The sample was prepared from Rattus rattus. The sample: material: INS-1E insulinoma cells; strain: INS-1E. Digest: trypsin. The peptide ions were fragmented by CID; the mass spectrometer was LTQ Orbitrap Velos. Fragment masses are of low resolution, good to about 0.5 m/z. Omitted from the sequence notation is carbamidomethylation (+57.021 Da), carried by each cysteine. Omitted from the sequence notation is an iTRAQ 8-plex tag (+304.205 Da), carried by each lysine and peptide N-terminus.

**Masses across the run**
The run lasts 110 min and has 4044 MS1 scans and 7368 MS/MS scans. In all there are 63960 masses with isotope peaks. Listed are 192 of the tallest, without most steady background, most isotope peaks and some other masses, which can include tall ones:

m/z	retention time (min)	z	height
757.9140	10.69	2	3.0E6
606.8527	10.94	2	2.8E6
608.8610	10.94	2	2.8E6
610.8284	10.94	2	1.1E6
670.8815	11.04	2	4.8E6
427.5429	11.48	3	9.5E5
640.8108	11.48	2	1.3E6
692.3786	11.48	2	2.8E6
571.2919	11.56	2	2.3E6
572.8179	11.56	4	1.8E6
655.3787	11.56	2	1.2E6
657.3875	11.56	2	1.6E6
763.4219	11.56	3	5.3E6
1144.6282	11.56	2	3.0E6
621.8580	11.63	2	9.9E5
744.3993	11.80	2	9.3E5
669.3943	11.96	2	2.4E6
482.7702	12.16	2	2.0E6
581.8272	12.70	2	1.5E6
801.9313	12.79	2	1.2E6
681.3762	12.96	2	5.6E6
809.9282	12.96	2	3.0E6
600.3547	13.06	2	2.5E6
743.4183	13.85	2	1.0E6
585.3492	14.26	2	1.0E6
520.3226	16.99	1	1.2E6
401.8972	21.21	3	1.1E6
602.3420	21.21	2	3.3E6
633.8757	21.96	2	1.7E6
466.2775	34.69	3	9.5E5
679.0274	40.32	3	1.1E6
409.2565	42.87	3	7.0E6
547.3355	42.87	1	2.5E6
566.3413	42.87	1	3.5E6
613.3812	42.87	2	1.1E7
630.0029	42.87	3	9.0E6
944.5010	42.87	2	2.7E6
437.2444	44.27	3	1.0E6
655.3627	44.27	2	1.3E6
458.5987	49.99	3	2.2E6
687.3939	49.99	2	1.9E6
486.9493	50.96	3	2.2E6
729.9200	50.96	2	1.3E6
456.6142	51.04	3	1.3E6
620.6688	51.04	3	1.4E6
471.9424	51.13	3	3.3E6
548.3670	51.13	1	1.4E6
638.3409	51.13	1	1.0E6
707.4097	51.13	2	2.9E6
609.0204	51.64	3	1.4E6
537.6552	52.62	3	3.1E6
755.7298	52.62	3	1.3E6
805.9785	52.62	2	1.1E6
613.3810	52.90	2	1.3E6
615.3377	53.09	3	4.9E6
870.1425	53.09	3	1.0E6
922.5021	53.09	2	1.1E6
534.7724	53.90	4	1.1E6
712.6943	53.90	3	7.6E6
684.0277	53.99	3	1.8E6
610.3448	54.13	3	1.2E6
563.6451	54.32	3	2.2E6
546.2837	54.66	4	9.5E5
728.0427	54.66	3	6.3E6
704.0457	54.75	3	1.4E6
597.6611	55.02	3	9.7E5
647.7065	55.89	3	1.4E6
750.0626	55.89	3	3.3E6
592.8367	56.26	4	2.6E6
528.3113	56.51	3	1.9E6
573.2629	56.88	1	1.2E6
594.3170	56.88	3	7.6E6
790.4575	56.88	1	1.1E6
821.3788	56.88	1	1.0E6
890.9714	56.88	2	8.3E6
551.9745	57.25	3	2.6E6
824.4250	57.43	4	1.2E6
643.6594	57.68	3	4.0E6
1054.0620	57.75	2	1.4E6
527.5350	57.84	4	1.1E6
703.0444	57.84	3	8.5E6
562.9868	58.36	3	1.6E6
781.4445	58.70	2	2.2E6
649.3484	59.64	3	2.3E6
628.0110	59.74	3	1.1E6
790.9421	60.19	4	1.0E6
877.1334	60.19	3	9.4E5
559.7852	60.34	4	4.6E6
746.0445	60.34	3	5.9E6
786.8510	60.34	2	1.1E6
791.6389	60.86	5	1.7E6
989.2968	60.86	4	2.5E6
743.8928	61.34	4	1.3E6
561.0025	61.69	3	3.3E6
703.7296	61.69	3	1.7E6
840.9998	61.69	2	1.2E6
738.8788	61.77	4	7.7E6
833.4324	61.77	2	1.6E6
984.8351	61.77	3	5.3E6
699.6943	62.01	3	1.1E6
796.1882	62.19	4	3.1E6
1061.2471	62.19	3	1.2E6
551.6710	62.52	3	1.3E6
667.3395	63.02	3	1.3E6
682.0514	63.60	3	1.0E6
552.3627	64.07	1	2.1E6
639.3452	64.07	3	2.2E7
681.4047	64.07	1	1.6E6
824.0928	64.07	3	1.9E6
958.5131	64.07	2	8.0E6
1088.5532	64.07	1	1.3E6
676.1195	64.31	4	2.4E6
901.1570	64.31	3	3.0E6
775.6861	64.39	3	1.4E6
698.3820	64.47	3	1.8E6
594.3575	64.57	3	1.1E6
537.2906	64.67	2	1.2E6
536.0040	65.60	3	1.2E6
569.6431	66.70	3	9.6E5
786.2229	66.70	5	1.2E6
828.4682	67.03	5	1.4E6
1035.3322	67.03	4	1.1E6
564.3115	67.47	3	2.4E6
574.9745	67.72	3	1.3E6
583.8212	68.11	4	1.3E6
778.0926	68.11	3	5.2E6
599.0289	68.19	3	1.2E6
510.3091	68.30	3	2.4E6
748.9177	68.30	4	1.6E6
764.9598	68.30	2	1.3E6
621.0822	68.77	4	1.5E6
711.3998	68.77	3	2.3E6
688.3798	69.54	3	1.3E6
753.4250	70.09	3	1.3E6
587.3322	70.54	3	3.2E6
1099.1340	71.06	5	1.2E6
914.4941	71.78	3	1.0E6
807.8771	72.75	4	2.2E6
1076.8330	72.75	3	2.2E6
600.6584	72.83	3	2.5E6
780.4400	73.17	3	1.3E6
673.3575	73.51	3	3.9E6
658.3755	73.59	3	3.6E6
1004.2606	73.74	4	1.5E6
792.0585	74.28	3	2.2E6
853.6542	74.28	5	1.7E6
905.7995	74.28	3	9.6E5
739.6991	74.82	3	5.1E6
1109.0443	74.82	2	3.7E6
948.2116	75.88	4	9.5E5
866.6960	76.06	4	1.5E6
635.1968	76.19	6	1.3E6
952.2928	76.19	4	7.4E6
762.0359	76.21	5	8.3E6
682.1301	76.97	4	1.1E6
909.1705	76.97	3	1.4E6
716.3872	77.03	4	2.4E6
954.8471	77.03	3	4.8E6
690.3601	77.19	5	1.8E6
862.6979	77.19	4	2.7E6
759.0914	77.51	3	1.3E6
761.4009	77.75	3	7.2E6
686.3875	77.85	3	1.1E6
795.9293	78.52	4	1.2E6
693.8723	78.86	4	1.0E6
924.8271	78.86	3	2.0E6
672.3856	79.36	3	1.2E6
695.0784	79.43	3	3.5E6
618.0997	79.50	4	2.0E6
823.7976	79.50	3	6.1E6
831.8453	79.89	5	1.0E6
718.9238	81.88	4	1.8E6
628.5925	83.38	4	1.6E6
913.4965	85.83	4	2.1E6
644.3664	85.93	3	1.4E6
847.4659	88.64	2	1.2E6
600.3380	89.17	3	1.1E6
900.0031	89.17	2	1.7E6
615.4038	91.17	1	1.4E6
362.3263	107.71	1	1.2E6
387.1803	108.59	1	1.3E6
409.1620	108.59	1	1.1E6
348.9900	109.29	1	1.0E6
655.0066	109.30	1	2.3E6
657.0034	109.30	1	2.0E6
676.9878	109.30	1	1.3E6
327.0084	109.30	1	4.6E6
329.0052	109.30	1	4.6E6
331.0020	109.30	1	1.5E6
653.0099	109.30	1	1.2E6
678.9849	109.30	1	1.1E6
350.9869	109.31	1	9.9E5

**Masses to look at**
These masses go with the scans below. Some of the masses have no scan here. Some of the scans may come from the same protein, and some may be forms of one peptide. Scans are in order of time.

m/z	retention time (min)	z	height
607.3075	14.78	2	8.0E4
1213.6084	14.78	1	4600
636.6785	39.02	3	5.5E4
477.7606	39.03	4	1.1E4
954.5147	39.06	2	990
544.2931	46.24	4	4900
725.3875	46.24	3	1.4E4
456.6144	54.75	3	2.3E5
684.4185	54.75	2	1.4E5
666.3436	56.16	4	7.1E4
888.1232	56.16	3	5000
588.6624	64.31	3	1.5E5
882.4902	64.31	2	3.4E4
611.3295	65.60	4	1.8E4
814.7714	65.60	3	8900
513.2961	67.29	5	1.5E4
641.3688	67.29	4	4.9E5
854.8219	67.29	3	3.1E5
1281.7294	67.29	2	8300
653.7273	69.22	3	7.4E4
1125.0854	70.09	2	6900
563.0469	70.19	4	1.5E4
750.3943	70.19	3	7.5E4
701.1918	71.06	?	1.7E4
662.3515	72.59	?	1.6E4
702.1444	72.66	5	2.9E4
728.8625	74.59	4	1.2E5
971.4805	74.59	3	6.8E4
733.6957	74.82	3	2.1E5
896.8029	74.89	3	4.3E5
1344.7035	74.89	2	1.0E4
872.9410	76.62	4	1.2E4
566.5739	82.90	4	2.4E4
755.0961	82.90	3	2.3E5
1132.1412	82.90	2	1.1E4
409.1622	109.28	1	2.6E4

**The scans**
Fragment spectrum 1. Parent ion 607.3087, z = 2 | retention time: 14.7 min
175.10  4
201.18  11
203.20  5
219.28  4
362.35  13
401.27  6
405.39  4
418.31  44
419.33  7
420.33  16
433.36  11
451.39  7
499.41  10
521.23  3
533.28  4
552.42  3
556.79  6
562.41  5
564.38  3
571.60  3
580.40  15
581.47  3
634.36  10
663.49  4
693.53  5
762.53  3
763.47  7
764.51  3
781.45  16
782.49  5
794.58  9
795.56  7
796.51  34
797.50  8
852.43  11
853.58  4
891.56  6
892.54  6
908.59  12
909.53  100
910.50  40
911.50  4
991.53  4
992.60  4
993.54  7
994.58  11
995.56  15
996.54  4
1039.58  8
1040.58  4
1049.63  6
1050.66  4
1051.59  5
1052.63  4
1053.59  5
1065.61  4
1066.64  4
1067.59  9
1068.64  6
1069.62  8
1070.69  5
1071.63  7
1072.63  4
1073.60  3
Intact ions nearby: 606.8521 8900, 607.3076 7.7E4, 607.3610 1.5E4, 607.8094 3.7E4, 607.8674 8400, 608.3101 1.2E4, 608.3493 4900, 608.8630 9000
Top hit: GAFTDNER
Match probability: 99%
Protein: Presequence protease, mitochondrial (Pitrm1, A0A0G2K6D5, Rattus norvegicus)
Annotated peaks:
175.10  4 = y1
201.18  11 = ?
203.20  5 = ?
219.28  4 = ?
362.35  13 = b1
401.27  6 = y3-NH3
405.39  4 = a2
418.31  44 = y3
419.33  7 = y3 isotope
420.33  16 = ?
433.36  11 = b2
451.39  7 = ?
499.41  10 = ?
521.23  3 = ?
533.28  4 = y4
552.42  3 = a3
556.79  6 = ?
562.41  5 = b3-H2O
564.38  3 = ?
571.60  3 = ?
580.40  15 = b3
581.47  3 = b3 isotope
634.36  10 = y5
663.49  4 = b4-H2O
693.53  5 = ?
762.53  3 = ?
763.47  7 = y6-H2O
764.51  3 = y6-H2O isotope
781.45  16 = y6
782.49  5 = y6 isotope
794.58  9 = ?
795.56  7 = ?
796.51  34 = b5
797.50  8 = b5 isotope
852.43  11 = y7
853.58  4 = y7 isotope
891.56  6 = ?
892.54  6 = ?
908.59  12 = ?
909.53  100 = ?
910.50  40 = ?
911.50  4 = ?
991.53  4 = ?
992.60  4 = ?
993.54  7 = ?
994.58  11 = ?
995.56  15 = ?
996.54  4 = ?
1039.58  8 = b7
1040.58  4 = b7 isotope
1049.63  6 = ?
1050.66  4 = ?
1051.59  5 = ?
1052.63  4 = ?
1053.59  5 = ?
1065.61  4 = ?
1066.64  4 = ?
1067.59  9 = ?
1068.64  6 = ?
1069.62  8 = ?
1070.69  5 = ?
1071.63  7 = ?
1072.63  4 = ?
1073.60  3 = ?

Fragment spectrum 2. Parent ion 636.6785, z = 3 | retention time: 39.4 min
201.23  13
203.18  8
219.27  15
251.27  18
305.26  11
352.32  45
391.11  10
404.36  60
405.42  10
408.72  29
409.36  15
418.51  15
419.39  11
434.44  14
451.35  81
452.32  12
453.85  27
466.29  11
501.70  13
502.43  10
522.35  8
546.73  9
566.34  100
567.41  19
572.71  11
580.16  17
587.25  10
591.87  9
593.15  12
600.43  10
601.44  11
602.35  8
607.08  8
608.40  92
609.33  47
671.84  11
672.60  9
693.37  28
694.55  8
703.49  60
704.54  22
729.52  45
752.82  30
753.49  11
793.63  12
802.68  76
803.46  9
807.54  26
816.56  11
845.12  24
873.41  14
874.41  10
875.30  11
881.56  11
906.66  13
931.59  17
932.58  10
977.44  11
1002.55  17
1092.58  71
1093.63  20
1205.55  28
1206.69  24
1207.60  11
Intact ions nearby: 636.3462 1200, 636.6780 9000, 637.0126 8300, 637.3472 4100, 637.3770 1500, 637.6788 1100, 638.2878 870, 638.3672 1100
Top hit: VSSDNVADLHDK
Match probability: 99%
Protein: Proteasome subunit beta type-5 (Psmb5, P28075, Rattus norvegicus)
Annotated peaks:
201.23  13 = ?
203.18  8 = ?
219.27  15 = ?
251.27  18 = ?
305.26  11 = ?
352.32  45 = y3 2+
391.11  10 = ?
404.36  60 = b1
405.42  10 = b1 isotope
408.72  29 = ?
409.36  15 = ?
418.51  15 = ?
419.39  11 = ?
434.44  14 = ?
451.35  81 = y1
452.32  12 = y1 isotope
453.85  27 = b6 2+
466.29  11 = y5 2+
501.70  13 = ?
502.43  10 = ?
522.35  8 = ?
546.73  9 = b8 2+
566.34  100 = y2
567.41  19 = y2 isotope
572.71  11 = ?
580.16  17 = ?
587.25  10 = ?
591.87  9 = ?
593.15  12 = ?
600.43  10 = ?
601.44  11 = ?
602.35  8 = ?
607.08  8 = ?
608.40  92 = y8 2+
609.33  47 = ?
671.84  11 = b10 2+
672.60  9 = ?
693.37  28 = b4
694.55  8 = b4 isotope
703.49  60 = y3
704.54  22 = y3 isotope
729.52  45 = b11 2+
752.82  30 = y11 2+
753.49  11 = ?
793.63  12 = ?
802.68  76 = ?
803.46  9 = ?
807.54  26 = b5
816.56  11 = y4
845.12  24 = ?
873.41  14 = ?
874.41  10 = ?
875.30  11 = ?
881.56  11 = ?
906.66  13 = b6
931.59  17 = y5
932.58  10 = y5 isotope
977.44  11 = ?
1002.55  17 = y6
1092.58  71 = b8
1093.63  20 = b8 isotope
1205.55  28 = ?
1206.69  24 = ?
1207.60  11 = ?

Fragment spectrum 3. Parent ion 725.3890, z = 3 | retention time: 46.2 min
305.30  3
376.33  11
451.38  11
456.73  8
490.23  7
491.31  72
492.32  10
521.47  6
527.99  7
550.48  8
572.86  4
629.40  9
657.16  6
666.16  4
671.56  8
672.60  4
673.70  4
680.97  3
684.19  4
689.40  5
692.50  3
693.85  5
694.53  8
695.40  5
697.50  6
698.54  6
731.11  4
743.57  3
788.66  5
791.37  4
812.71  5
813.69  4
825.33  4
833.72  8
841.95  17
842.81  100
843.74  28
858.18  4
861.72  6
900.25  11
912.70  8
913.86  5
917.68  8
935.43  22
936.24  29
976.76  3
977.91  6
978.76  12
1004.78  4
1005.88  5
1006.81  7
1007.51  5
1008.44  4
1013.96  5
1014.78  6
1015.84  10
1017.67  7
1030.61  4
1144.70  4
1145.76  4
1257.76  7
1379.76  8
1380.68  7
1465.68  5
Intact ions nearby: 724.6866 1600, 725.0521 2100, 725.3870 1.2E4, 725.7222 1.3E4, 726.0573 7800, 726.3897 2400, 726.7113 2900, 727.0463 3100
Top hit: ADPTVESEEAFKSR
Match probability: 99%
Protein: Mortality factor 4-like protein 2 (Morf4l2, Q6QI89, Rattus norvegicus)
Annotated peaks:
305.30  3 = ?
376.33  11 = b1
451.38  11 = ?
456.73  8 = ?
490.23  7 = ?
491.31  72 = b2
492.32  10 = b2 isotope
521.47  6 = y6 2+
527.99  7 = ?
550.48  8 = ?
572.86  4 = ?
629.40  9 = y8 2+
657.16  6 = ?
666.16  4 = ?
671.56  8 = b4-H2O
672.60  4 = b4-H2O isotope
673.70  4 = ?
680.97  3 = ?
684.19  4 = ?
689.40  5 = b4
692.50  3 = ?
693.85  5 = ?
694.53  8 = y3
695.40  5 = y3 isotope
697.50  6 = ?
698.54  6 = ?
731.11  4 = ?
743.57  3 = y10 2+
788.66  5 = b5
791.37  4 = ?
812.71  5 = ?
813.69  4 = ?
825.33  4 = ?
833.72  8 = ?
841.95  17 = ?
842.81  100 = y12 2+
843.74  28 = ?
858.18  4 = ?
861.72  6 = ?
900.25  11 = y13 2+
912.70  8 = y5
913.86  5 = y5 isotope
917.68  8 = b6
935.43  22 = ?
936.24  29 = ?
976.76  3 = ?
977.91  6 = ?
978.76  12 = ?
1004.78  4 = b7
1005.88  5 = ?
1006.81  7 = ?
1007.51  5 = ?
1008.44  4 = ?
1013.96  5 = ?
1014.78  6 = ?
1015.84  10 = ?
1017.67  7 = ?
1030.61  4 = ?
1144.70  4 = ?
1145.76  4 = ?
1257.76  7 = y8
1379.76  8 = ?
1380.68  7 = ?
1465.68  5 = ?

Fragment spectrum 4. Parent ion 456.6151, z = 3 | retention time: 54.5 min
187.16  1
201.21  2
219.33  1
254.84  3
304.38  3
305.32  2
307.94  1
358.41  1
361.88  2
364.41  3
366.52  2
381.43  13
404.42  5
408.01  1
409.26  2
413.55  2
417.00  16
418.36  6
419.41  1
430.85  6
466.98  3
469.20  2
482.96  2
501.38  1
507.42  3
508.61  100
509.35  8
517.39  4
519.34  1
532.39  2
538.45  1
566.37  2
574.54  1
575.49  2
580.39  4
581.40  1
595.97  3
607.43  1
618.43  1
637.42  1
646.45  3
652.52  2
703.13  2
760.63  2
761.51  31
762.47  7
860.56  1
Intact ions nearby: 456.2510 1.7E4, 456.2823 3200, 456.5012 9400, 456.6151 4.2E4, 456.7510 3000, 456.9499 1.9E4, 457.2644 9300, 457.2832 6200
Top hit: VLEDVGK
Match probability: 95%
Protein: Protein kinase C and casein kinase substrate in neurons protein 1 (Pacsin1, Q9Z0W5, Rattus norvegicus)
Annotated peaks:
187.16  1 = ?
201.21  2 = ?
219.33  1 = ?
254.84  3 = y2 2+
304.38  3 = y3 2+
305.32  2 = ?
307.94  1 = ?
358.41  1 = ?
361.88  2 = y4 2+
364.41  3 = ?
366.52  2 = ?
381.43  13 = b4 2+
404.42  5 = b1
408.01  1 = ?
409.26  2 = ?
413.55  2 = ?
417.00  16 = ?
418.36  6 = ?
419.41  1 = ?
430.85  6 = b5 2+
466.98  3 = ?
469.20  2 = ?
482.96  2 = ?
501.38  1 = ?
507.42  3 = ?
508.61  100 = y2
509.35  8 = ?
517.39  4 = b2
519.34  1 = ?
532.39  2 = ?
538.45  1 = ?
566.37  2 = ?
574.54  1 = ?
575.49  2 = ?
580.39  4 = ?
581.40  1 = ?
595.97  3 = ?
607.43  1 = ?
618.43  1 = ?
637.42  1 = ?
646.45  3 = b3
652.52  2 = ?
703.13  2 = ?
760.63  2 = ?
761.51  31 = b4
762.47  7 = b4 isotope
860.56  1 = b5

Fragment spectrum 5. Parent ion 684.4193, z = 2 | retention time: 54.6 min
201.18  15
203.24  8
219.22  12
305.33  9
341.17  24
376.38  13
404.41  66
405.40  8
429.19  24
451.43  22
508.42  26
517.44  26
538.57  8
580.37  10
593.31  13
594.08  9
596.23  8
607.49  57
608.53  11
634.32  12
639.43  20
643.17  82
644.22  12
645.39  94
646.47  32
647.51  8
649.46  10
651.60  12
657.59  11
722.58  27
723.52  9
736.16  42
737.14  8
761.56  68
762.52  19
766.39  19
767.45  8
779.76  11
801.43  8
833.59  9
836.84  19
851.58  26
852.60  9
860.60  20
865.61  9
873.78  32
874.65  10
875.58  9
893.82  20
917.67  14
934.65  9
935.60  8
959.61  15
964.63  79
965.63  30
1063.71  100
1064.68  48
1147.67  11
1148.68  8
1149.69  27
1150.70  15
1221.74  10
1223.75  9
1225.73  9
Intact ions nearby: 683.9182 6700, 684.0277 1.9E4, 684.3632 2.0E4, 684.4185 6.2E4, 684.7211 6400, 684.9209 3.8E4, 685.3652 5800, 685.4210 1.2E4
Same neutral mass as scan 4, at another charge and at about the same time. The peaks in common include scan 4's b1, b2, b4, b5 and y2.
Top hit: VLEDVGK
Match probability: 99%
Protein: Protein kinase C and casein kinase substrate in neurons protein 1 (Pacsin1, Q9Z0W5, Rattus norvegicus)
Annotated peaks:
201.18  15 = ?
203.24  8 = ?
219.22  12 = ?
305.33  9 = ?
341.17  24 = ?
376.38  13 = a1
404.41  66 = b1
405.40  8 = b1 isotope
429.19  24 = ?
451.43  22 = y1
508.42  26 = y2
517.44  26 = b2
538.57  8 = ?
580.37  10 = ?
593.31  13 = ?
594.08  9 = ?
596.23  8 = ?
607.49  57 = y3
608.53  11 = y3 isotope
634.32  12 = ?
639.43  20 = ?
643.17  82 = ?
644.22  12 = ?
645.39  94 = ?
646.47  32 = ?
647.51  8 = ?
649.46  10 = ?
651.60  12 = ?
657.59  11 = ?
722.58  27 = y4
723.52  9 = y4 isotope
736.16  42 = ?
737.14  8 = ?
761.56  68 = b4
762.52  19 = b4 isotope
766.39  19 = ?
767.45  8 = ?
779.76  11 = ?
801.43  8 = ?
833.59  9 = y5-H2O
836.84  19 = ?
851.58  26 = y5
852.60  9 = y5 isotope
860.60  20 = b5
865.61  9 = ?
873.78  32 = ?
874.65  10 = ?
875.58  9 = ?
893.82  20 = ?
917.67  14 = b6
934.65  9 = ?
935.60  8 = ?
959.61  15 = ?
964.63  79 = y6
965.63  30 = y6 isotope
1063.71  100 = ?
1064.68  48 = ?
1147.67  11 = ?
1148.68  8 = ?
1149.69  27 = ?
1150.70  15 = ?
1221.74  10 = ?
1223.75  9 = ?
1225.73  9 = ?

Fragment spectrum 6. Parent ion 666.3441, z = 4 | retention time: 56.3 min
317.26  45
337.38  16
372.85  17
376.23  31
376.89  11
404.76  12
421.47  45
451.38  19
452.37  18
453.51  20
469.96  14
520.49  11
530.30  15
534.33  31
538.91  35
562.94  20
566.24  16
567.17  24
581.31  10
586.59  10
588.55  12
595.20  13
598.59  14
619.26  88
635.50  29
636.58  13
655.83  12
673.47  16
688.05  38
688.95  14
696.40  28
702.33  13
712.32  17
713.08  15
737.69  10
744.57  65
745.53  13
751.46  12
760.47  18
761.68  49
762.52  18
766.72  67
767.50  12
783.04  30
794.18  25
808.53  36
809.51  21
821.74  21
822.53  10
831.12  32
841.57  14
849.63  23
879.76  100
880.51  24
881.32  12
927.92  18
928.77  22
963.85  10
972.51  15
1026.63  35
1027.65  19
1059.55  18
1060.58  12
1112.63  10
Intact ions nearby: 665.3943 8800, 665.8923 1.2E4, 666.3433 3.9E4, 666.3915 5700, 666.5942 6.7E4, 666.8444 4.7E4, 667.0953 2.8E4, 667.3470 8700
Top hit: RM[+15.9949]EAPPEGADLVPLDRYDAAR
Match probability: 99%
Protein: Calmodulin-regulated spectrin-associated protein 1 (Camsap1, D3Z8E6, Rattus norvegicus)
Annotated peaks:
317.26  45 = y3
337.38  16 = ?
372.85  17 = ?
376.23  31 = y6 2+
376.89  11 = ?
404.76  12 = b4 2+
421.47  45 = ?
451.38  19 = ?
452.37  18 = ?
453.51  20 = b5 2+
469.96  14 = ?
520.49  11 = ?
530.30  15 = ?
534.33  31 = ?
538.91  35 = y9 2+
562.94  20 = ?
566.24  16 = ?
567.17  24 = ?
581.31  10 = ?
586.59  10 = ?
588.55  12 = y10 2+
595.20  13 = y5
598.59  14 = ?
619.26  88 = y17 3+
635.50  29 = ?
636.58  13 = ?
655.83  12 = ?
673.47  16 = ?
688.05  38 = b10 2+
688.95  14 = ?
696.40  28 = ?
702.33  13 = y12 2+
712.32  17 = ?
713.08  15 = ?
737.69  10 = ?
744.57  65 = b11 2+
745.53  13 = ?
751.46  12 = y6
760.47  18 = ?
761.68  49 = ?
762.52  18 = ?
766.72  67 = y14 2+
767.50  12 = ?
783.04  30 = b18 3+
794.18  25 = b12 2+
808.53  36 = b4
809.51  21 = b4 isotope
821.74  21 = ?
822.53  10 = ?
831.12  32 = y15 2+
841.57  14 = ?
849.63  23 = ?
879.76  100 = y16 2+
880.51  24 = ?
881.32  12 = ?
927.92  18 = y17 2+
928.77  22 = ?
963.85  10 = y18 2+
972.51  15 = ?
1026.63  35 = ?
1027.65  19 = ?
1059.55  18 = y9-NH3
1060.58  12 = y9-NH3 isotope
1112.63  10 = ?

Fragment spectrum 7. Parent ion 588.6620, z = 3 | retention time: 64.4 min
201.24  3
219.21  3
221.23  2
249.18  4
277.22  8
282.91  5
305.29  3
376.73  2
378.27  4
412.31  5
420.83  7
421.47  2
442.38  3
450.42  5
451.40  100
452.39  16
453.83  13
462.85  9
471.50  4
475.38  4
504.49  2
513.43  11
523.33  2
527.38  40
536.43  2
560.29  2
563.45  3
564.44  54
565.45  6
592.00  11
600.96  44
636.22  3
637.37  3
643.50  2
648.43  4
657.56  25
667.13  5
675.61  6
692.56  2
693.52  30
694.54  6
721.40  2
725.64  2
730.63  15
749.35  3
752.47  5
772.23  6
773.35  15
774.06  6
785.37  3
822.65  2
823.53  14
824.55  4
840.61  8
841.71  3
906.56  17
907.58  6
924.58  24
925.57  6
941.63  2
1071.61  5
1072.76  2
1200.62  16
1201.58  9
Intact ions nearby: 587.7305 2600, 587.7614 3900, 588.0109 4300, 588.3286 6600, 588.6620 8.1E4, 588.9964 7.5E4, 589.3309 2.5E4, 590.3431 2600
Top hit: FANDATFEIK
Match probability: 99%
Protein: Pyruvate dehydrogenase E1 component subunit alpha, somatic form, mitochondrial (Pdha1, P26284, Rattus norvegicus)
Annotated peaks:
201.24  3 = ?
219.21  3 = ?
221.23  2 = ?
249.18  4 = ?
277.22  8 = ?
282.91  5 = y2 2+
305.29  3 = ?
376.73  2 = ?
378.27  4 = ?
412.31  5 = b5 2+
420.83  7 = y4 2+
421.47  2 = ?
442.38  3 = ?
450.42  5 = ?
451.40  100 = y1
452.39  16 = ?
453.83  13 = b6-H2O 2+
462.85  9 = ?
471.50  4 = y5 2+
475.38  4 = ?
504.49  2 = ?
513.43  11 = ?
523.33  2 = b2
527.38  40 = b7-H2O 2+
536.43  2 = b7 2+
560.29  2 = ?
563.45  3 = ?
564.44  54 = y2
565.45  6 = y2 isotope
592.00  11 = b8-H2O 2+
600.96  44 = b8 2+
636.22  3 = ?
637.37  3 = b3
643.50  2 = ?
648.43  4 = ?
657.56  25 = b9 2+
667.13  5 = ?
675.61  6 = y3-H2O
692.56  2 = ?
693.52  30 = y3
694.54  6 = y3 isotope
721.40  2 = ?
725.64  2 = ?
730.63  15 = ?
749.35  3 = ?
752.47  5 = b4
772.23  6 = ?
773.35  15 = ?
774.06  6 = ?
785.37  3 = ?
822.65  2 = y4-H2O
823.53  14 = b5
824.55  4 = b5 isotope
840.61  8 = y4
841.71  3 = y4 isotope
906.56  17 = b6-H2O
907.58  6 = b6-H2O isotope
924.58  24 = b6
925.57  6 = b6 isotope
941.63  2 = y5
1071.61  5 = b7
1072.76  2 = b7 isotope
1200.62  16 = b8
1201.58  9 = b8 isotope

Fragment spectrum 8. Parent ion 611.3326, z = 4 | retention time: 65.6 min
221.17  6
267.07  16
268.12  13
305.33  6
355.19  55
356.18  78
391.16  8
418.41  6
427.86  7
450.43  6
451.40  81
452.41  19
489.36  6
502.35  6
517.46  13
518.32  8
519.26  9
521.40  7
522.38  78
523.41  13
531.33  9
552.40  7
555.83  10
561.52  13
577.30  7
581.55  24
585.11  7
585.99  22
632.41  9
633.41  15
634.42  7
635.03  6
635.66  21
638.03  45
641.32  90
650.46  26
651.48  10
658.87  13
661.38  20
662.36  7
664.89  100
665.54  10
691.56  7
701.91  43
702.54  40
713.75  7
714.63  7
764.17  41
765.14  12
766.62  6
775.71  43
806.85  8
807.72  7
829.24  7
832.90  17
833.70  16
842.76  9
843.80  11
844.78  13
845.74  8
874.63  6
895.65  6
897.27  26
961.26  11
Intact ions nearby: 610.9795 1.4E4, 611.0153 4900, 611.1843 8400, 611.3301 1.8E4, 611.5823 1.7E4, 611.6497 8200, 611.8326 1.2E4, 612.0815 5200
Top hit: ISELREELQM[+15.9949]DQQAK
Match probability: 99%
Protein: Golgin subfamily A member 4 (Golga4, Q5U4E6, Rattus norvegicus)
Annotated peaks:
221.17  6 = ?
267.07  16 = ?
268.12  13 = ?
305.33  6 = ?
355.19  55 = ?
356.18  78 = ?
391.16  8 = ?
418.41  6 = b1
427.86  7 = ?
450.43  6 = ?
451.40  81 = y1
452.41  19 = ?
489.36  6 = ?
502.35  6 = ?
517.46  13 = ?
518.32  8 = ?
519.26  9 = ?
521.40  7 = ?
522.38  78 = y2
523.41  13 = y2 isotope
531.33  9 = ?
552.40  7 = ?
555.83  10 = ?
561.52  13 = ?
577.30  7 = ?
581.55  24 = b7 2+
585.11  7 = y7 2+
585.99  22 = ?
632.41  9 = y3-H2O or y8-H2O 2+
633.41  15 = y3-NH3
634.42  7 = ?
635.03  6 = ?
635.66  21 = ?
638.03  45 = b8 2+
641.32  90 = y8 2+
650.46  26 = y3
651.48  10 = y3 isotope
658.87  13 = ?
661.38  20 = ?
662.36  7 = ?
664.89  100 = ?
665.54  10 = ?
691.56  7 = ?
701.91  43 = b9 2+
702.54  40 = ?
713.75  7 = ?
714.63  7 = ?
764.17  41 = ?
765.14  12 = ?
766.62  6 = b10-H2O 2+
775.71  43 = b10 2+
806.85  8 = ?
807.72  7 = ?
829.24  7 = ?
832.90  17 = b11 2+
833.70  16 = ?
842.76  9 = ?
843.80  11 = ?
844.78  13 = ?
845.74  8 = ?
874.63  6 = ?
895.65  6 = ?
897.27  26 = b12 2+
961.26  11 = b13 2+

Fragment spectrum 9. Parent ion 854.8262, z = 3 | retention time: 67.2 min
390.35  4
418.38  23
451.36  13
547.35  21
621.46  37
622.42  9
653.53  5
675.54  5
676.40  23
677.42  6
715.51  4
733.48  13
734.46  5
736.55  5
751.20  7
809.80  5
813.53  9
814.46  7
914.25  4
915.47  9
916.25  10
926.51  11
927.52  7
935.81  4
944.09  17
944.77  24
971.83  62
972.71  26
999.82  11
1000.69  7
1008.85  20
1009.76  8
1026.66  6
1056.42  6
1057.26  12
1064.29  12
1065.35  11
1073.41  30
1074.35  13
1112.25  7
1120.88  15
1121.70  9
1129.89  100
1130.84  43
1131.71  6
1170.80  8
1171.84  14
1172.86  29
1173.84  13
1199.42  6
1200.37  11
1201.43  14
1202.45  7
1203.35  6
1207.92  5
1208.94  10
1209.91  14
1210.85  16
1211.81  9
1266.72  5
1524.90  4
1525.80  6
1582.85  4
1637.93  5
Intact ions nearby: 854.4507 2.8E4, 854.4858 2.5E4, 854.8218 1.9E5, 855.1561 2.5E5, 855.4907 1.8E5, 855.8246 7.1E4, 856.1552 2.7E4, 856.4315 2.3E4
Top hit: LEEGPPVTTVLTREDGLK
Match probability: 99%
Protein: Pyruvate dehydrogenase E1 component subunit alpha, somatic form, mitochondrial (Pdha1, P26284, Rattus norvegicus)
Annotated peaks:
390.35  4 = a1
418.38  23 = b1
451.36  13 = y1
547.35  21 = b2
621.46  37 = y3
622.42  9 = y3 isotope
653.53  5 = ?
675.54  5 = ?
676.40  23 = b3
677.42  6 = b3 isotope
715.51  4 = b4-H2O
733.48  13 = b4
734.46  5 = b4 isotope
736.55  5 = y4
751.20  7 = ?
809.80  5 = ?
813.53  9 = ?
814.46  7 = ?
914.25  4 = b14 2+
915.47  9 = y14 2+
916.25  10 = ?
926.51  11 = ?
927.52  7 = ?
935.81  4 = ?
944.09  17 = y15 2+
944.77  24 = ?
971.83  62 = b15 2+
972.71  26 = ?
999.82  11 = y16-H2O 2+ or b16 2+
1000.69  7 = ?
1008.85  20 = y16 2+
1009.76  8 = ?
1026.66  6 = b7
1056.42  6 = ?
1057.26  12 = ?
1064.29  12 = y17-H2O 2+
1065.35  11 = ?
1073.41  30 = y17 2+
1074.35  13 = ?
1112.25  7 = ?
1120.88  15 = ?
1121.70  9 = ?
1129.89  100 = ?
1130.84  43 = ?
1131.71  6 = ?
1170.80  8 = ?
1171.84  14 = ?
1172.86  29 = ?
1173.84  13 = ?
1199.42  6 = ?
1200.37  11 = ?
1201.43  14 = ?
1202.45  7 = ?
1203.35  6 = ?
1207.92  5 = ?
1208.94  10 = ?
1209.91  14 = ?
1210.85  16 = ?
1211.81  9 = ?
1266.72  5 = ?
1524.90  4 = ?
1525.80  6 = ?
1582.85  4 = ?
1637.93  5 = ?

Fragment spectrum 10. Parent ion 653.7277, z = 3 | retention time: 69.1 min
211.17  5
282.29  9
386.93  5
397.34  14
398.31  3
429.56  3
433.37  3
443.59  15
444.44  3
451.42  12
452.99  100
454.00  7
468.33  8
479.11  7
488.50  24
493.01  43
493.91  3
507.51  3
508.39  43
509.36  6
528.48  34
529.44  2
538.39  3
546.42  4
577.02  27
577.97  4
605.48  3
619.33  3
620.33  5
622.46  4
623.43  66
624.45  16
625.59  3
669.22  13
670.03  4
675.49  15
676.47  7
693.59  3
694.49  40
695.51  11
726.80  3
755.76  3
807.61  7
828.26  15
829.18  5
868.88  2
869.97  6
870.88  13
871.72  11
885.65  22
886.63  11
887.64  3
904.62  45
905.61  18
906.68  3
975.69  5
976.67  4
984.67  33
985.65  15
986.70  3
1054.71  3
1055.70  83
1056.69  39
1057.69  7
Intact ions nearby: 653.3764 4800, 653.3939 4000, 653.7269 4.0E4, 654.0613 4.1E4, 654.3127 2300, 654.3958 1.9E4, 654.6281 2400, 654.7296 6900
Top hit: QLEPLVAPLADGK
Match probability: 99%
Protein: VPS39 subunit of HOPS complex (Vps39, A0A0G2KA50, Rattus norvegicus)
Annotated peaks:
211.17  5 = ?
282.29  9 = ?
386.93  5 = ?
397.34  14 = ?
398.31  3 = ?
429.56  3 = ?
433.37  3 = ?
443.59  15 = ?
444.44  3 = ?
451.42  12 = y1
452.99  100 = y6 2+
454.00  7 = ?
468.33  8 = ?
479.11  7 = ?
488.50  24 = y7 2+
493.01  43 = b6 2+
493.91  3 = ?
507.51  3 = ?
508.39  43 = y2
509.36  6 = y2 isotope
528.48  34 = b7 2+
529.44  2 = ?
538.39  3 = ?
546.42  4 = b2
577.02  27 = b8 2+
577.97  4 = ?
605.48  3 = y3-H2O
619.33  3 = ?
620.33  5 = ?
622.46  4 = ?
623.43  66 = y3
624.45  16 = y3 isotope
625.59  3 = ?
669.22  13 = b10 2+
670.03  4 = ?
675.49  15 = b3
676.47  7 = ?
693.59  3 = ?
694.49  40 = y4
695.51  11 = y4 isotope
726.80  3 = ?
755.76  3 = ?
807.61  7 = y5
828.26  15 = ?
829.18  5 = ?
868.88  2 = ?
869.97  6 = ?
870.88  13 = ?
871.72  11 = ?
885.65  22 = b5
886.63  11 = b5 isotope
887.64  3 = ?
904.62  45 = y6
905.61  18 = y6 isotope
906.68  3 = ?
975.69  5 = y7
976.67  4 = y7 isotope
984.67  33 = b6
985.65  15 = b6 isotope
986.70  3 = ?
1054.71  3 = ?
1055.70  83 = b7
1056.69  39 = b7 isotope
1057.69  7 = ?

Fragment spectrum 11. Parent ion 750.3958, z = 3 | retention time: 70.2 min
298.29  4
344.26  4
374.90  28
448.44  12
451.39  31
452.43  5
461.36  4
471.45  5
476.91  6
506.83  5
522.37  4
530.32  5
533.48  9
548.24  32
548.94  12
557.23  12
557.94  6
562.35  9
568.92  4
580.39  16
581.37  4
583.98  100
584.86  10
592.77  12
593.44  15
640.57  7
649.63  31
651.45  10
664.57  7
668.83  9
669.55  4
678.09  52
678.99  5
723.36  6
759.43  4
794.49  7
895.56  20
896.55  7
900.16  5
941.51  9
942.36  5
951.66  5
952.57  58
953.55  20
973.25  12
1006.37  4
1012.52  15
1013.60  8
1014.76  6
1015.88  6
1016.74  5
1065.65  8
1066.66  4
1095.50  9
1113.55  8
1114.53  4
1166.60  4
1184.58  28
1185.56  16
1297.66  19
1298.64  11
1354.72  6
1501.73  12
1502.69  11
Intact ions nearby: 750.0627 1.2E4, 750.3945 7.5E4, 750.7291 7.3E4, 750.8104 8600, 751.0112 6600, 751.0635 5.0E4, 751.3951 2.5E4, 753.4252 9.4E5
Top hit: GVDW[+31.9898]FATAIGM[+15.9949]PAEK
Match probability: 85%
Protein: Major facilitator superfamily domain containing 10 (Mfsd10, D3ZD83, Rattus norvegicus)
Annotated peaks:
298.29  4 = ?
344.26  4 = ?
374.90  28 = y4 2+
448.44  12 = y5 2+
451.39  31 = y1
452.43  5 = y1 isotope
461.36  4 = b2
471.45  5 = ?
476.91  6 = y6 2+
506.83  5 = ?
522.37  4 = ?
530.32  5 = ?
533.48  9 = y7 2+
548.24  32 = a3 or b7-H2O 2+
548.94  12 = ?
557.23  12 = b7 2+
557.94  6 = ?
562.35  9 = y2-H2O
568.92  4 = y8 2+
580.39  16 = y2
581.37  4 = y2 isotope
583.98  100 = b8-H2O 2+
584.86  10 = ?
592.77  12 = b8 2+
593.44  15 = ?
640.57  7 = ?
649.63  31 = b9 2+
651.45  10 = y3
664.57  7 = ?
668.83  9 = b10-H2O 2+
669.55  4 = ?
678.09  52 = b10 2+
678.99  5 = ?
723.36  6 = ?
759.43  4 = ?
794.49  7 = b4
895.56  20 = y5
896.55  7 = y5 isotope
900.16  5 = b14 2+
941.51  9 = b5
942.36  5 = b5 isotope
951.66  5 = ?
952.57  58 = y6
953.55  20 = y6 isotope
973.25  12 = ?
1006.37  4 = ?
1012.52  15 = b6
1013.60  8 = b6 isotope
1014.76  6 = ?
1015.88  6 = ?
1016.74  5 = ?
1065.65  8 = y7
1066.66  4 = y7 isotope
1095.50  9 = b7-H2O
1113.55  8 = b7
1114.53  4 = b7 isotope
1166.60  4 = b8-H2O
1184.58  28 = b8
1185.56  16 = b8 isotope
1297.66  19 = b9
1298.64  11 = b9 isotope
1354.72  6 = b10
1501.73  12 = b11
1502.69  11 = b11 isotope

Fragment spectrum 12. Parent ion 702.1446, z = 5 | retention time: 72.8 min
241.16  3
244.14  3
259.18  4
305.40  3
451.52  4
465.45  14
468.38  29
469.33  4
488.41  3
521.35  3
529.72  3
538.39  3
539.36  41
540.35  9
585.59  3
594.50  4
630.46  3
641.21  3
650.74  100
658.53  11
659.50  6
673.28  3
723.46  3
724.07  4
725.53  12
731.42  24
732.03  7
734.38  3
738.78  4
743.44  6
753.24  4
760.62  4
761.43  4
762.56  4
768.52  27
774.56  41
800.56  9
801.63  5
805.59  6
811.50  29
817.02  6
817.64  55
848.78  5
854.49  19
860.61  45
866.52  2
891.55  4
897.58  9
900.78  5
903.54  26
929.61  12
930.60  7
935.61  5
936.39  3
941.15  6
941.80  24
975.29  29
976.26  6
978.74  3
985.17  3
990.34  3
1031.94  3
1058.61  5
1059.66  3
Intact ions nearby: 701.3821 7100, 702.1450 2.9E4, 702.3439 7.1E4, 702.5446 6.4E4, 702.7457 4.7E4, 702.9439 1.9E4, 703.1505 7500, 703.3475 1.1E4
Top hit: YAFNEEEEELPEW[+31.9898]FVQEEKQHR
Match probability: 30%
Protein: pre-rRNA 2'-O-ribose RNA methyltransferase FTSJ3 (Ftsj3, Q5RJT2, Rattus norvegicus), if the peptide is right
Annotated peaks:
241.16  3 = ?
244.14  3 = ?
259.18  4 = ?
305.40  3 = ?
451.52  4 = ?
465.45  14 = b5 2+
468.38  29 = b1
469.33  4 = b1 isotope
488.41  3 = ?
521.35  3 = b2-H2O
529.72  3 = ?
538.39  3 = ?
539.36  41 = b2
540.35  9 = b2 isotope
585.59  3 = ?
594.50  4 = ?
630.46  3 = ?
641.21  3 = ?
650.74  100 = y12 3+
658.53  11 = a3
659.50  6 = ?
673.28  3 = ?
723.46  3 = ?
724.07  4 = ?
725.53  12 = ?
731.42  24 = y14 3+
732.03  7 = ?
734.38  3 = ?
738.78  4 = ?
743.44  6 = ?
753.24  4 = ?
760.62  4 = ?
761.43  4 = ?
762.56  4 = ?
768.52  27 = ?
774.56  41 = ?
800.56  9 = b4
801.63  5 = b4 isotope
805.59  6 = ?
811.50  29 = y16-H2O 3+ or y16-NH3 3+
817.02  6 = ?
817.64  55 = ?
848.78  5 = ?
854.49  19 = y4-H2O or y17-H2O 3+
860.61  45 = ?
866.52  2 = ?
891.55  4 = ?
897.58  9 = ?
900.78  5 = ?
903.54  26 = y18 3+
929.61  12 = b5
930.60  7 = b5 isotope
935.61  5 = ?
936.39  3 = ?
941.15  6 = ?
941.80  24 = ?
975.29  29 = y12 2+
976.26  6 = ?
978.74  3 = ?
985.17  3 = ?
990.34  3 = ?
1031.94  3 = ?
1058.61  5 = b6
1059.66  3 = b6 isotope

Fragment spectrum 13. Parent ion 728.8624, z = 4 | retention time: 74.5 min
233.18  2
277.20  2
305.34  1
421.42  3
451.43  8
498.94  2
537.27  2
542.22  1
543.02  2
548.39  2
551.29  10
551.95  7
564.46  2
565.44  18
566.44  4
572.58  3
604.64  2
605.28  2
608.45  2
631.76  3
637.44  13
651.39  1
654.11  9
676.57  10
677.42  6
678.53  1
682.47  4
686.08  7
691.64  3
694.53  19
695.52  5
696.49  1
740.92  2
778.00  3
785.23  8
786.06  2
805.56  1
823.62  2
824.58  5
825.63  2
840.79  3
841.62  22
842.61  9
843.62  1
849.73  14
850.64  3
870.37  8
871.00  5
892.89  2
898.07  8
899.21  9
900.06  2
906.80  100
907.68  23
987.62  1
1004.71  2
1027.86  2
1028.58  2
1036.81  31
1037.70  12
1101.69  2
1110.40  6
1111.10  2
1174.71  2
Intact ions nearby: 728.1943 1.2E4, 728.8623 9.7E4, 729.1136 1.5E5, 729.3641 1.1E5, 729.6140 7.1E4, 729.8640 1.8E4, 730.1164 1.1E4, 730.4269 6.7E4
Top hit: SGYRIDFYFDENPYFENK
Match probability: 99%
Protein: Protein SET (Set, Q63945, Rattus norvegicus)
Annotated peaks:
233.18  2 = ?
277.20  2 = ?
305.34  1 = ?
421.42  3 = ?
451.43  8 = y1
498.94  2 = b6 2+
537.27  2 = ?
542.22  1 = ?
543.02  2 = ?
548.39  2 = y2-NH3
551.29  10 = y6 2+
551.95  7 = ?
564.46  2 = ?
565.44  18 = y2
566.44  4 = y2 isotope
572.58  3 = b7 2+
604.64  2 = ?
605.28  2 = ?
608.45  2 = ?
631.76  3 = ?
637.44  13 = ?
651.39  1 = ?
654.11  9 = b8 2+
676.57  10 = y3-H2O
677.42  6 = ?
678.53  1 = ?
682.47  4 = ?
686.08  7 = ?
691.64  3 = ?
694.53  19 = y3
695.52  5 = y3 isotope
696.49  1 = ?
740.92  2 = ?
778.00  3 = ?
785.23  8 = b10 2+
786.06  2 = ?
805.56  1 = ?
823.62  2 = ?
824.58  5 = y4-NH3
825.63  2 = y4-NH3 isotope
840.79  3 = ?
841.62  22 = y4
842.61  9 = y4 isotope
843.62  1 = ?
849.73  14 = b11 2+
850.64  3 = ?
870.37  8 = ?
871.00  5 = ?
892.89  2 = ?
898.07  8 = ?
899.21  9 = ?
900.06  2 = ?
906.80  100 = b12 2+
907.68  23 = ?
987.62  1 = ?
1004.71  2 = y5
1027.86  2 = ?
1028.58  2 = ?
1036.81  31 = b14 2+
1037.70  12 = ?
1101.69  2 = y6
1110.40  6 = b15 2+
1111.10  2 = ?
1174.71  2 = b16 2+

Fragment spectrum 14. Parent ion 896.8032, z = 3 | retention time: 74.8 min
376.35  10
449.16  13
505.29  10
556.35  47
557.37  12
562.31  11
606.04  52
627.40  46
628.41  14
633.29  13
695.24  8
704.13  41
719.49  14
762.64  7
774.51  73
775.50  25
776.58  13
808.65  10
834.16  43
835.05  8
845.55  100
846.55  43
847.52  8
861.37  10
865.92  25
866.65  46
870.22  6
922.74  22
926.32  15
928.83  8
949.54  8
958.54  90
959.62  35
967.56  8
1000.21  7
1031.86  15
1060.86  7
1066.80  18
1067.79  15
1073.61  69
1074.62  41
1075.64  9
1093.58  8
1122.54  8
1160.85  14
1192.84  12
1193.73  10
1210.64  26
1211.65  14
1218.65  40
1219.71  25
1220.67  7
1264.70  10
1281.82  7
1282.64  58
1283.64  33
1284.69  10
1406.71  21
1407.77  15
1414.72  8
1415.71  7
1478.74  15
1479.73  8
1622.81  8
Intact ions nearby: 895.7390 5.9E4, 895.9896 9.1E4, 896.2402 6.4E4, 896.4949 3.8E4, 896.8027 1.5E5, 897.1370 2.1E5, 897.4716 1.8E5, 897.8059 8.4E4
Top hit: AETLM[+15.9949]TVTDPVHDIAFAPNLGR
Match probability: 99%
Protein: Nucleoporin SEH1 (rCG_46902, A6IXW2, Rattus norvegicus)
Annotated peaks:
376.35  10 = b1
449.16  13 = ?
505.29  10 = b2
556.35  47 = y5
557.37  12 = y5 isotope
562.31  11 = ?
606.04  52 = y11 2+
627.40  46 = y6
628.41  14 = y6 isotope
633.29  13 = ?
695.24  8 = ?
704.13  41 = y13 2+
719.49  14 = b4
762.64  7 = ?
774.51  73 = y7
775.50  25 = y7 isotope
776.58  13 = ?
808.65  10 = b12 2+
834.16  43 = ?
835.05  8 = ?
845.55  100 = y8
846.55  43 = y8 isotope
847.52  8 = ?
861.37  10 = y16 2+
865.92  25 = b13 2+
866.65  46 = ?
870.22  6 = ?
922.74  22 = b14 2+
926.32  15 = ?
928.83  8 = ?
949.54  8 = ?
958.54  90 = y9
959.62  35 = y9 isotope
967.56  8 = b6
1000.21  7 = ?
1031.86  15 = b16 2+
1060.86  7 = ?
1066.80  18 = ?
1067.79  15 = ?
1073.61  69 = y10
1074.62  41 = y10 isotope
1075.64  9 = ?
1093.58  8 = ?
1122.54  8 = ?
1160.85  14 = ?
1192.84  12 = ?
1193.73  10 = ?
1210.64  26 = y11
1211.65  14 = y11 isotope
1218.65  40 = ?
1219.71  25 = ?
1220.67  7 = ?
1264.70  10 = b9-H2O
1281.82  7 = ?
1282.64  58 = b9
1283.64  33 = b9 isotope
1284.69  10 = ?
1406.71  21 = y13
1407.77  15 = y13 isotope
1414.72  8 = ?
1415.71  7 = ?
1478.74  15 = b11
1479.73  8 = b11 isotope
1622.81  8 = y15

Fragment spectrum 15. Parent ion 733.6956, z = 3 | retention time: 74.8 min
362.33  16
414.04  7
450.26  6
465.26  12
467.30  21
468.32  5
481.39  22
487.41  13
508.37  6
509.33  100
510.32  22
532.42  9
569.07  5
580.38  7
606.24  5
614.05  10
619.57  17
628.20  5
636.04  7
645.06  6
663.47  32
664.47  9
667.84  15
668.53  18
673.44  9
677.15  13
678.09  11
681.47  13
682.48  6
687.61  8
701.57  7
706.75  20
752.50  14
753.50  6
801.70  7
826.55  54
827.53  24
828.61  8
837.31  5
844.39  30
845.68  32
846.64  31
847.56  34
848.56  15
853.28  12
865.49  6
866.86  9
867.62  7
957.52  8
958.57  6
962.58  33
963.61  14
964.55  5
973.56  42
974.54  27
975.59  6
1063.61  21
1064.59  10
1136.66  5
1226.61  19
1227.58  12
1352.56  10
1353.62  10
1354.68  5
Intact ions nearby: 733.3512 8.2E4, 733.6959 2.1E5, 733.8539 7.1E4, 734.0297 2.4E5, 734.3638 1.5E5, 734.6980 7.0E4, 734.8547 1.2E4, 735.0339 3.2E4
Top hit: no peptide assigned

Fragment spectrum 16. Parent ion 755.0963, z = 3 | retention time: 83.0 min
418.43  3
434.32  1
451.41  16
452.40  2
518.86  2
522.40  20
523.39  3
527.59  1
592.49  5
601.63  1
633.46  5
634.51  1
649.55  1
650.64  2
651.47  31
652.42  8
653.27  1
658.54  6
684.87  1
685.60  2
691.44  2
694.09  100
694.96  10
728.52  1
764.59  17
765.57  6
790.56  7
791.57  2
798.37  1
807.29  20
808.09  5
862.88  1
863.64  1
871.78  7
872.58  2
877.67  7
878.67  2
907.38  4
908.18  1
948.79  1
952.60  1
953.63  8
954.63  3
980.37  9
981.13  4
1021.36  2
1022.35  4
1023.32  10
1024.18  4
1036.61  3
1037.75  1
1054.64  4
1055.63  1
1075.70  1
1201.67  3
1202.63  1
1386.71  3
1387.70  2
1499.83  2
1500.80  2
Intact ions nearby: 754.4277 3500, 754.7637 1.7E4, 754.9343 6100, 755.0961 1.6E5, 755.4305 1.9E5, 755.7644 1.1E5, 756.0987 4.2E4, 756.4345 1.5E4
Top hit: LSADVYTFNALIEAK
Match probability: 99%
Protein: Small ribosomal subunit protein mS39 (Ptcd3, A0A8I6ANU2, Rattus norvegicus)
Annotated peaks:
418.43  3 = b1
434.32  1 = ?
451.41  16 = y1
452.40  2 = y1 isotope
518.86  2 = ?
522.40  20 = y2
523.39  3 = y2 isotope
527.59  1 = ?
592.49  5 = b8-H2O 2+
601.63  1 = ?
633.46  5 = y3-H2O
634.51  1 = y3-H2O isotope
649.55  1 = ?
650.64  2 = ?
651.47  31 = y3
652.42  8 = y3 isotope
653.27  1 = ?
658.54  6 = b9 2+
684.87  1 = ?
685.60  2 = ?
691.44  2 = ?
694.09  100 = b10 2+
694.96  10 = ?
728.52  1 = ?
764.59  17 = y4
765.57  6 = y4 isotope
790.56  7 = b5
791.57  2 = b5 isotope
798.37  1 = ?
807.29  20 = b12 2+
808.09  5 = ?
862.88  1 = ?
863.64  1 = ?
871.78  7 = ?
872.58  2 = ?
877.67  7 = y5
878.67  2 = y5 isotope
907.38  4 = ?
908.18  1 = ?
948.79  1 = ?
952.60  1 = ?
953.63  8 = b6
954.63  3 = b6 isotope
980.37  9 = ?
981.13  4 = ?
1021.36  2 = ?
1022.35  4 = ?
1023.32  10 = ?
1024.18  4 = ?
1036.61  3 = b7-H2O
1037.75  1 = b7-H2O isotope
1054.64  4 = b7
1055.63  1 = b7 isotope
1075.70  1 = ?
1201.67  3 = b8
1202.63  1 = b8 isotope
1386.71  3 = b10
1387.70  2 = b10 isotope
1499.83  2 = b11
1500.80  2 = b11 isotope

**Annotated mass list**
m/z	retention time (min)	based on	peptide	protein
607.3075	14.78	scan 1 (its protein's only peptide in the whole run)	GAFTDNER	Pitrm1 (rests on one peptide)
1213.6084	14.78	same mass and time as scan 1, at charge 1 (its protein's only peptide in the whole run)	GAFTDNER	Pitrm1 (rests on one peptide)
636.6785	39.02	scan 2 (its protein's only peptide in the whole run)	VSSDNVADLHDK	Psmb5 (rests on one peptide)
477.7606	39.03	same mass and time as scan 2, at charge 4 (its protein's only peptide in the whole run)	VSSDNVADLHDK	Psmb5 (rests on one peptide)
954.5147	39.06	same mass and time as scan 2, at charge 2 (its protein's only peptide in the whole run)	VSSDNVADLHDK	Psmb5 (rests on one peptide)
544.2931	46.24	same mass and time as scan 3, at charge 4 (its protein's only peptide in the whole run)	ADPTVESEEAFKSR	Morf4l2 (rests on one peptide)
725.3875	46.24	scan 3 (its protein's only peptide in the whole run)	ADPTVESEEAFKSR	Morf4l2 (rests on one peptide)
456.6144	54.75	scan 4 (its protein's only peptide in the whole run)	VLEDVGK	Pacsin1 (rests on one peptide)
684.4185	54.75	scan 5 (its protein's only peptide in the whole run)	VLEDVGK	Pacsin1 (rests on one peptide)
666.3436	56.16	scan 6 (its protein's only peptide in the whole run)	RM[+15.9949]EAPPEGADLVPLDRYDAAR	Camsap1 (rests on one peptide)
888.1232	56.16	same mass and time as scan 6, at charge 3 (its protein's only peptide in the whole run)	RM[+15.9949]EAPPEGADLVPLDRYDAAR	Camsap1 (rests on one peptide)
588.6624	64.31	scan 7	FANDATFEIK	Pdha1
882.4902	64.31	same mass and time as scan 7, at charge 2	FANDATFEIK	Pdha1
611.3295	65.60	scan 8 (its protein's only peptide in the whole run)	ISELREELQM[+15.9949]DQQAK	Golga4 (rests on one peptide)
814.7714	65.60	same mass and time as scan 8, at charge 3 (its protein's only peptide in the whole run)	ISELREELQM[+15.9949]DQQAK	Golga4 (rests on one peptide)
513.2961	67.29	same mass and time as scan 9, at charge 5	LEEGPPVTTVLTREDGLK	Pdha1
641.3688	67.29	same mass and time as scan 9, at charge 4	LEEGPPVTTVLTREDGLK	Pdha1
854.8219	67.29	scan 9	LEEGPPVTTVLTREDGLK	Pdha1
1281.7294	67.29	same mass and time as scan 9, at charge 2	LEEGPPVTTVLTREDGLK	Pdha1
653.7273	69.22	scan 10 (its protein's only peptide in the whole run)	QLEPLVAPLADGK	Vps39 (rests on one peptide)
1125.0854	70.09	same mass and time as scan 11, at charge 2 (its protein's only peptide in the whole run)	GVDW[+31.9898]FATAIGM[+15.9949]PAEK	Mfsd10 (rests on one peptide)
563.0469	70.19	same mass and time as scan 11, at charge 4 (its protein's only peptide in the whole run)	GVDW[+31.9898]FATAIGM[+15.9949]PAEK	Mfsd10 (rests on one peptide)
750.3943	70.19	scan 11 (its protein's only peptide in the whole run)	GVDW[+31.9898]FATAIGM[+15.9949]PAEK	Mfsd10 (rests on one peptide)
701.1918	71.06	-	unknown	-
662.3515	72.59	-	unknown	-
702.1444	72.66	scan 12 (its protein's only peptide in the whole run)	YAFNEEEEELPEW[+31.9898]FVQEEKQHR (only a guess)	Ftsj3, if the peptide is right (rests on one peptide)
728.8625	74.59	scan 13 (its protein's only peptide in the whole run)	SGYRIDFYFDENPYFENK	Set (rests on one peptide)
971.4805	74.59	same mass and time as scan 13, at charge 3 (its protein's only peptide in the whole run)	SGYRIDFYFDENPYFENK	Set (rests on one peptide)
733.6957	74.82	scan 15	unknown	-
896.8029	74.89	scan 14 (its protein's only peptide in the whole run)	AETLM[+15.9949]TVTDPVHDIAFAPNLGR	Nucleoporin SEH1 (A6IXW2) (rests on one peptide)
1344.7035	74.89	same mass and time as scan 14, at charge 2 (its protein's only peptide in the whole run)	AETLM[+15.9949]TVTDPVHDIAFAPNLGR	Nucleoporin SEH1 (A6IXW2) (rests on one peptide)
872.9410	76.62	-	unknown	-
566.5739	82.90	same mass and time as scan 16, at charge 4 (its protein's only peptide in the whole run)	LSADVYTFNALIEAK	Ptcd3 (rests on one peptide)
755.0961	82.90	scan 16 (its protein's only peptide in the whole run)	LSADVYTFNALIEAK	Ptcd3 (rests on one peptide)
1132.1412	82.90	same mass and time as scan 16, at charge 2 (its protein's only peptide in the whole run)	LSADVYTFNALIEAK	Ptcd3 (rests on one peptide)
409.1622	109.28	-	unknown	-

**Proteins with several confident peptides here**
- Scans 7 and 9: 2 peptides of Pyruvate dehydrogenase E1 component subunit alpha, somatic form, mitochondrial (Pdha1, P26284, Rattus norvegicus). These scans cover residues 30-39 and 46-63 of its 390 residues.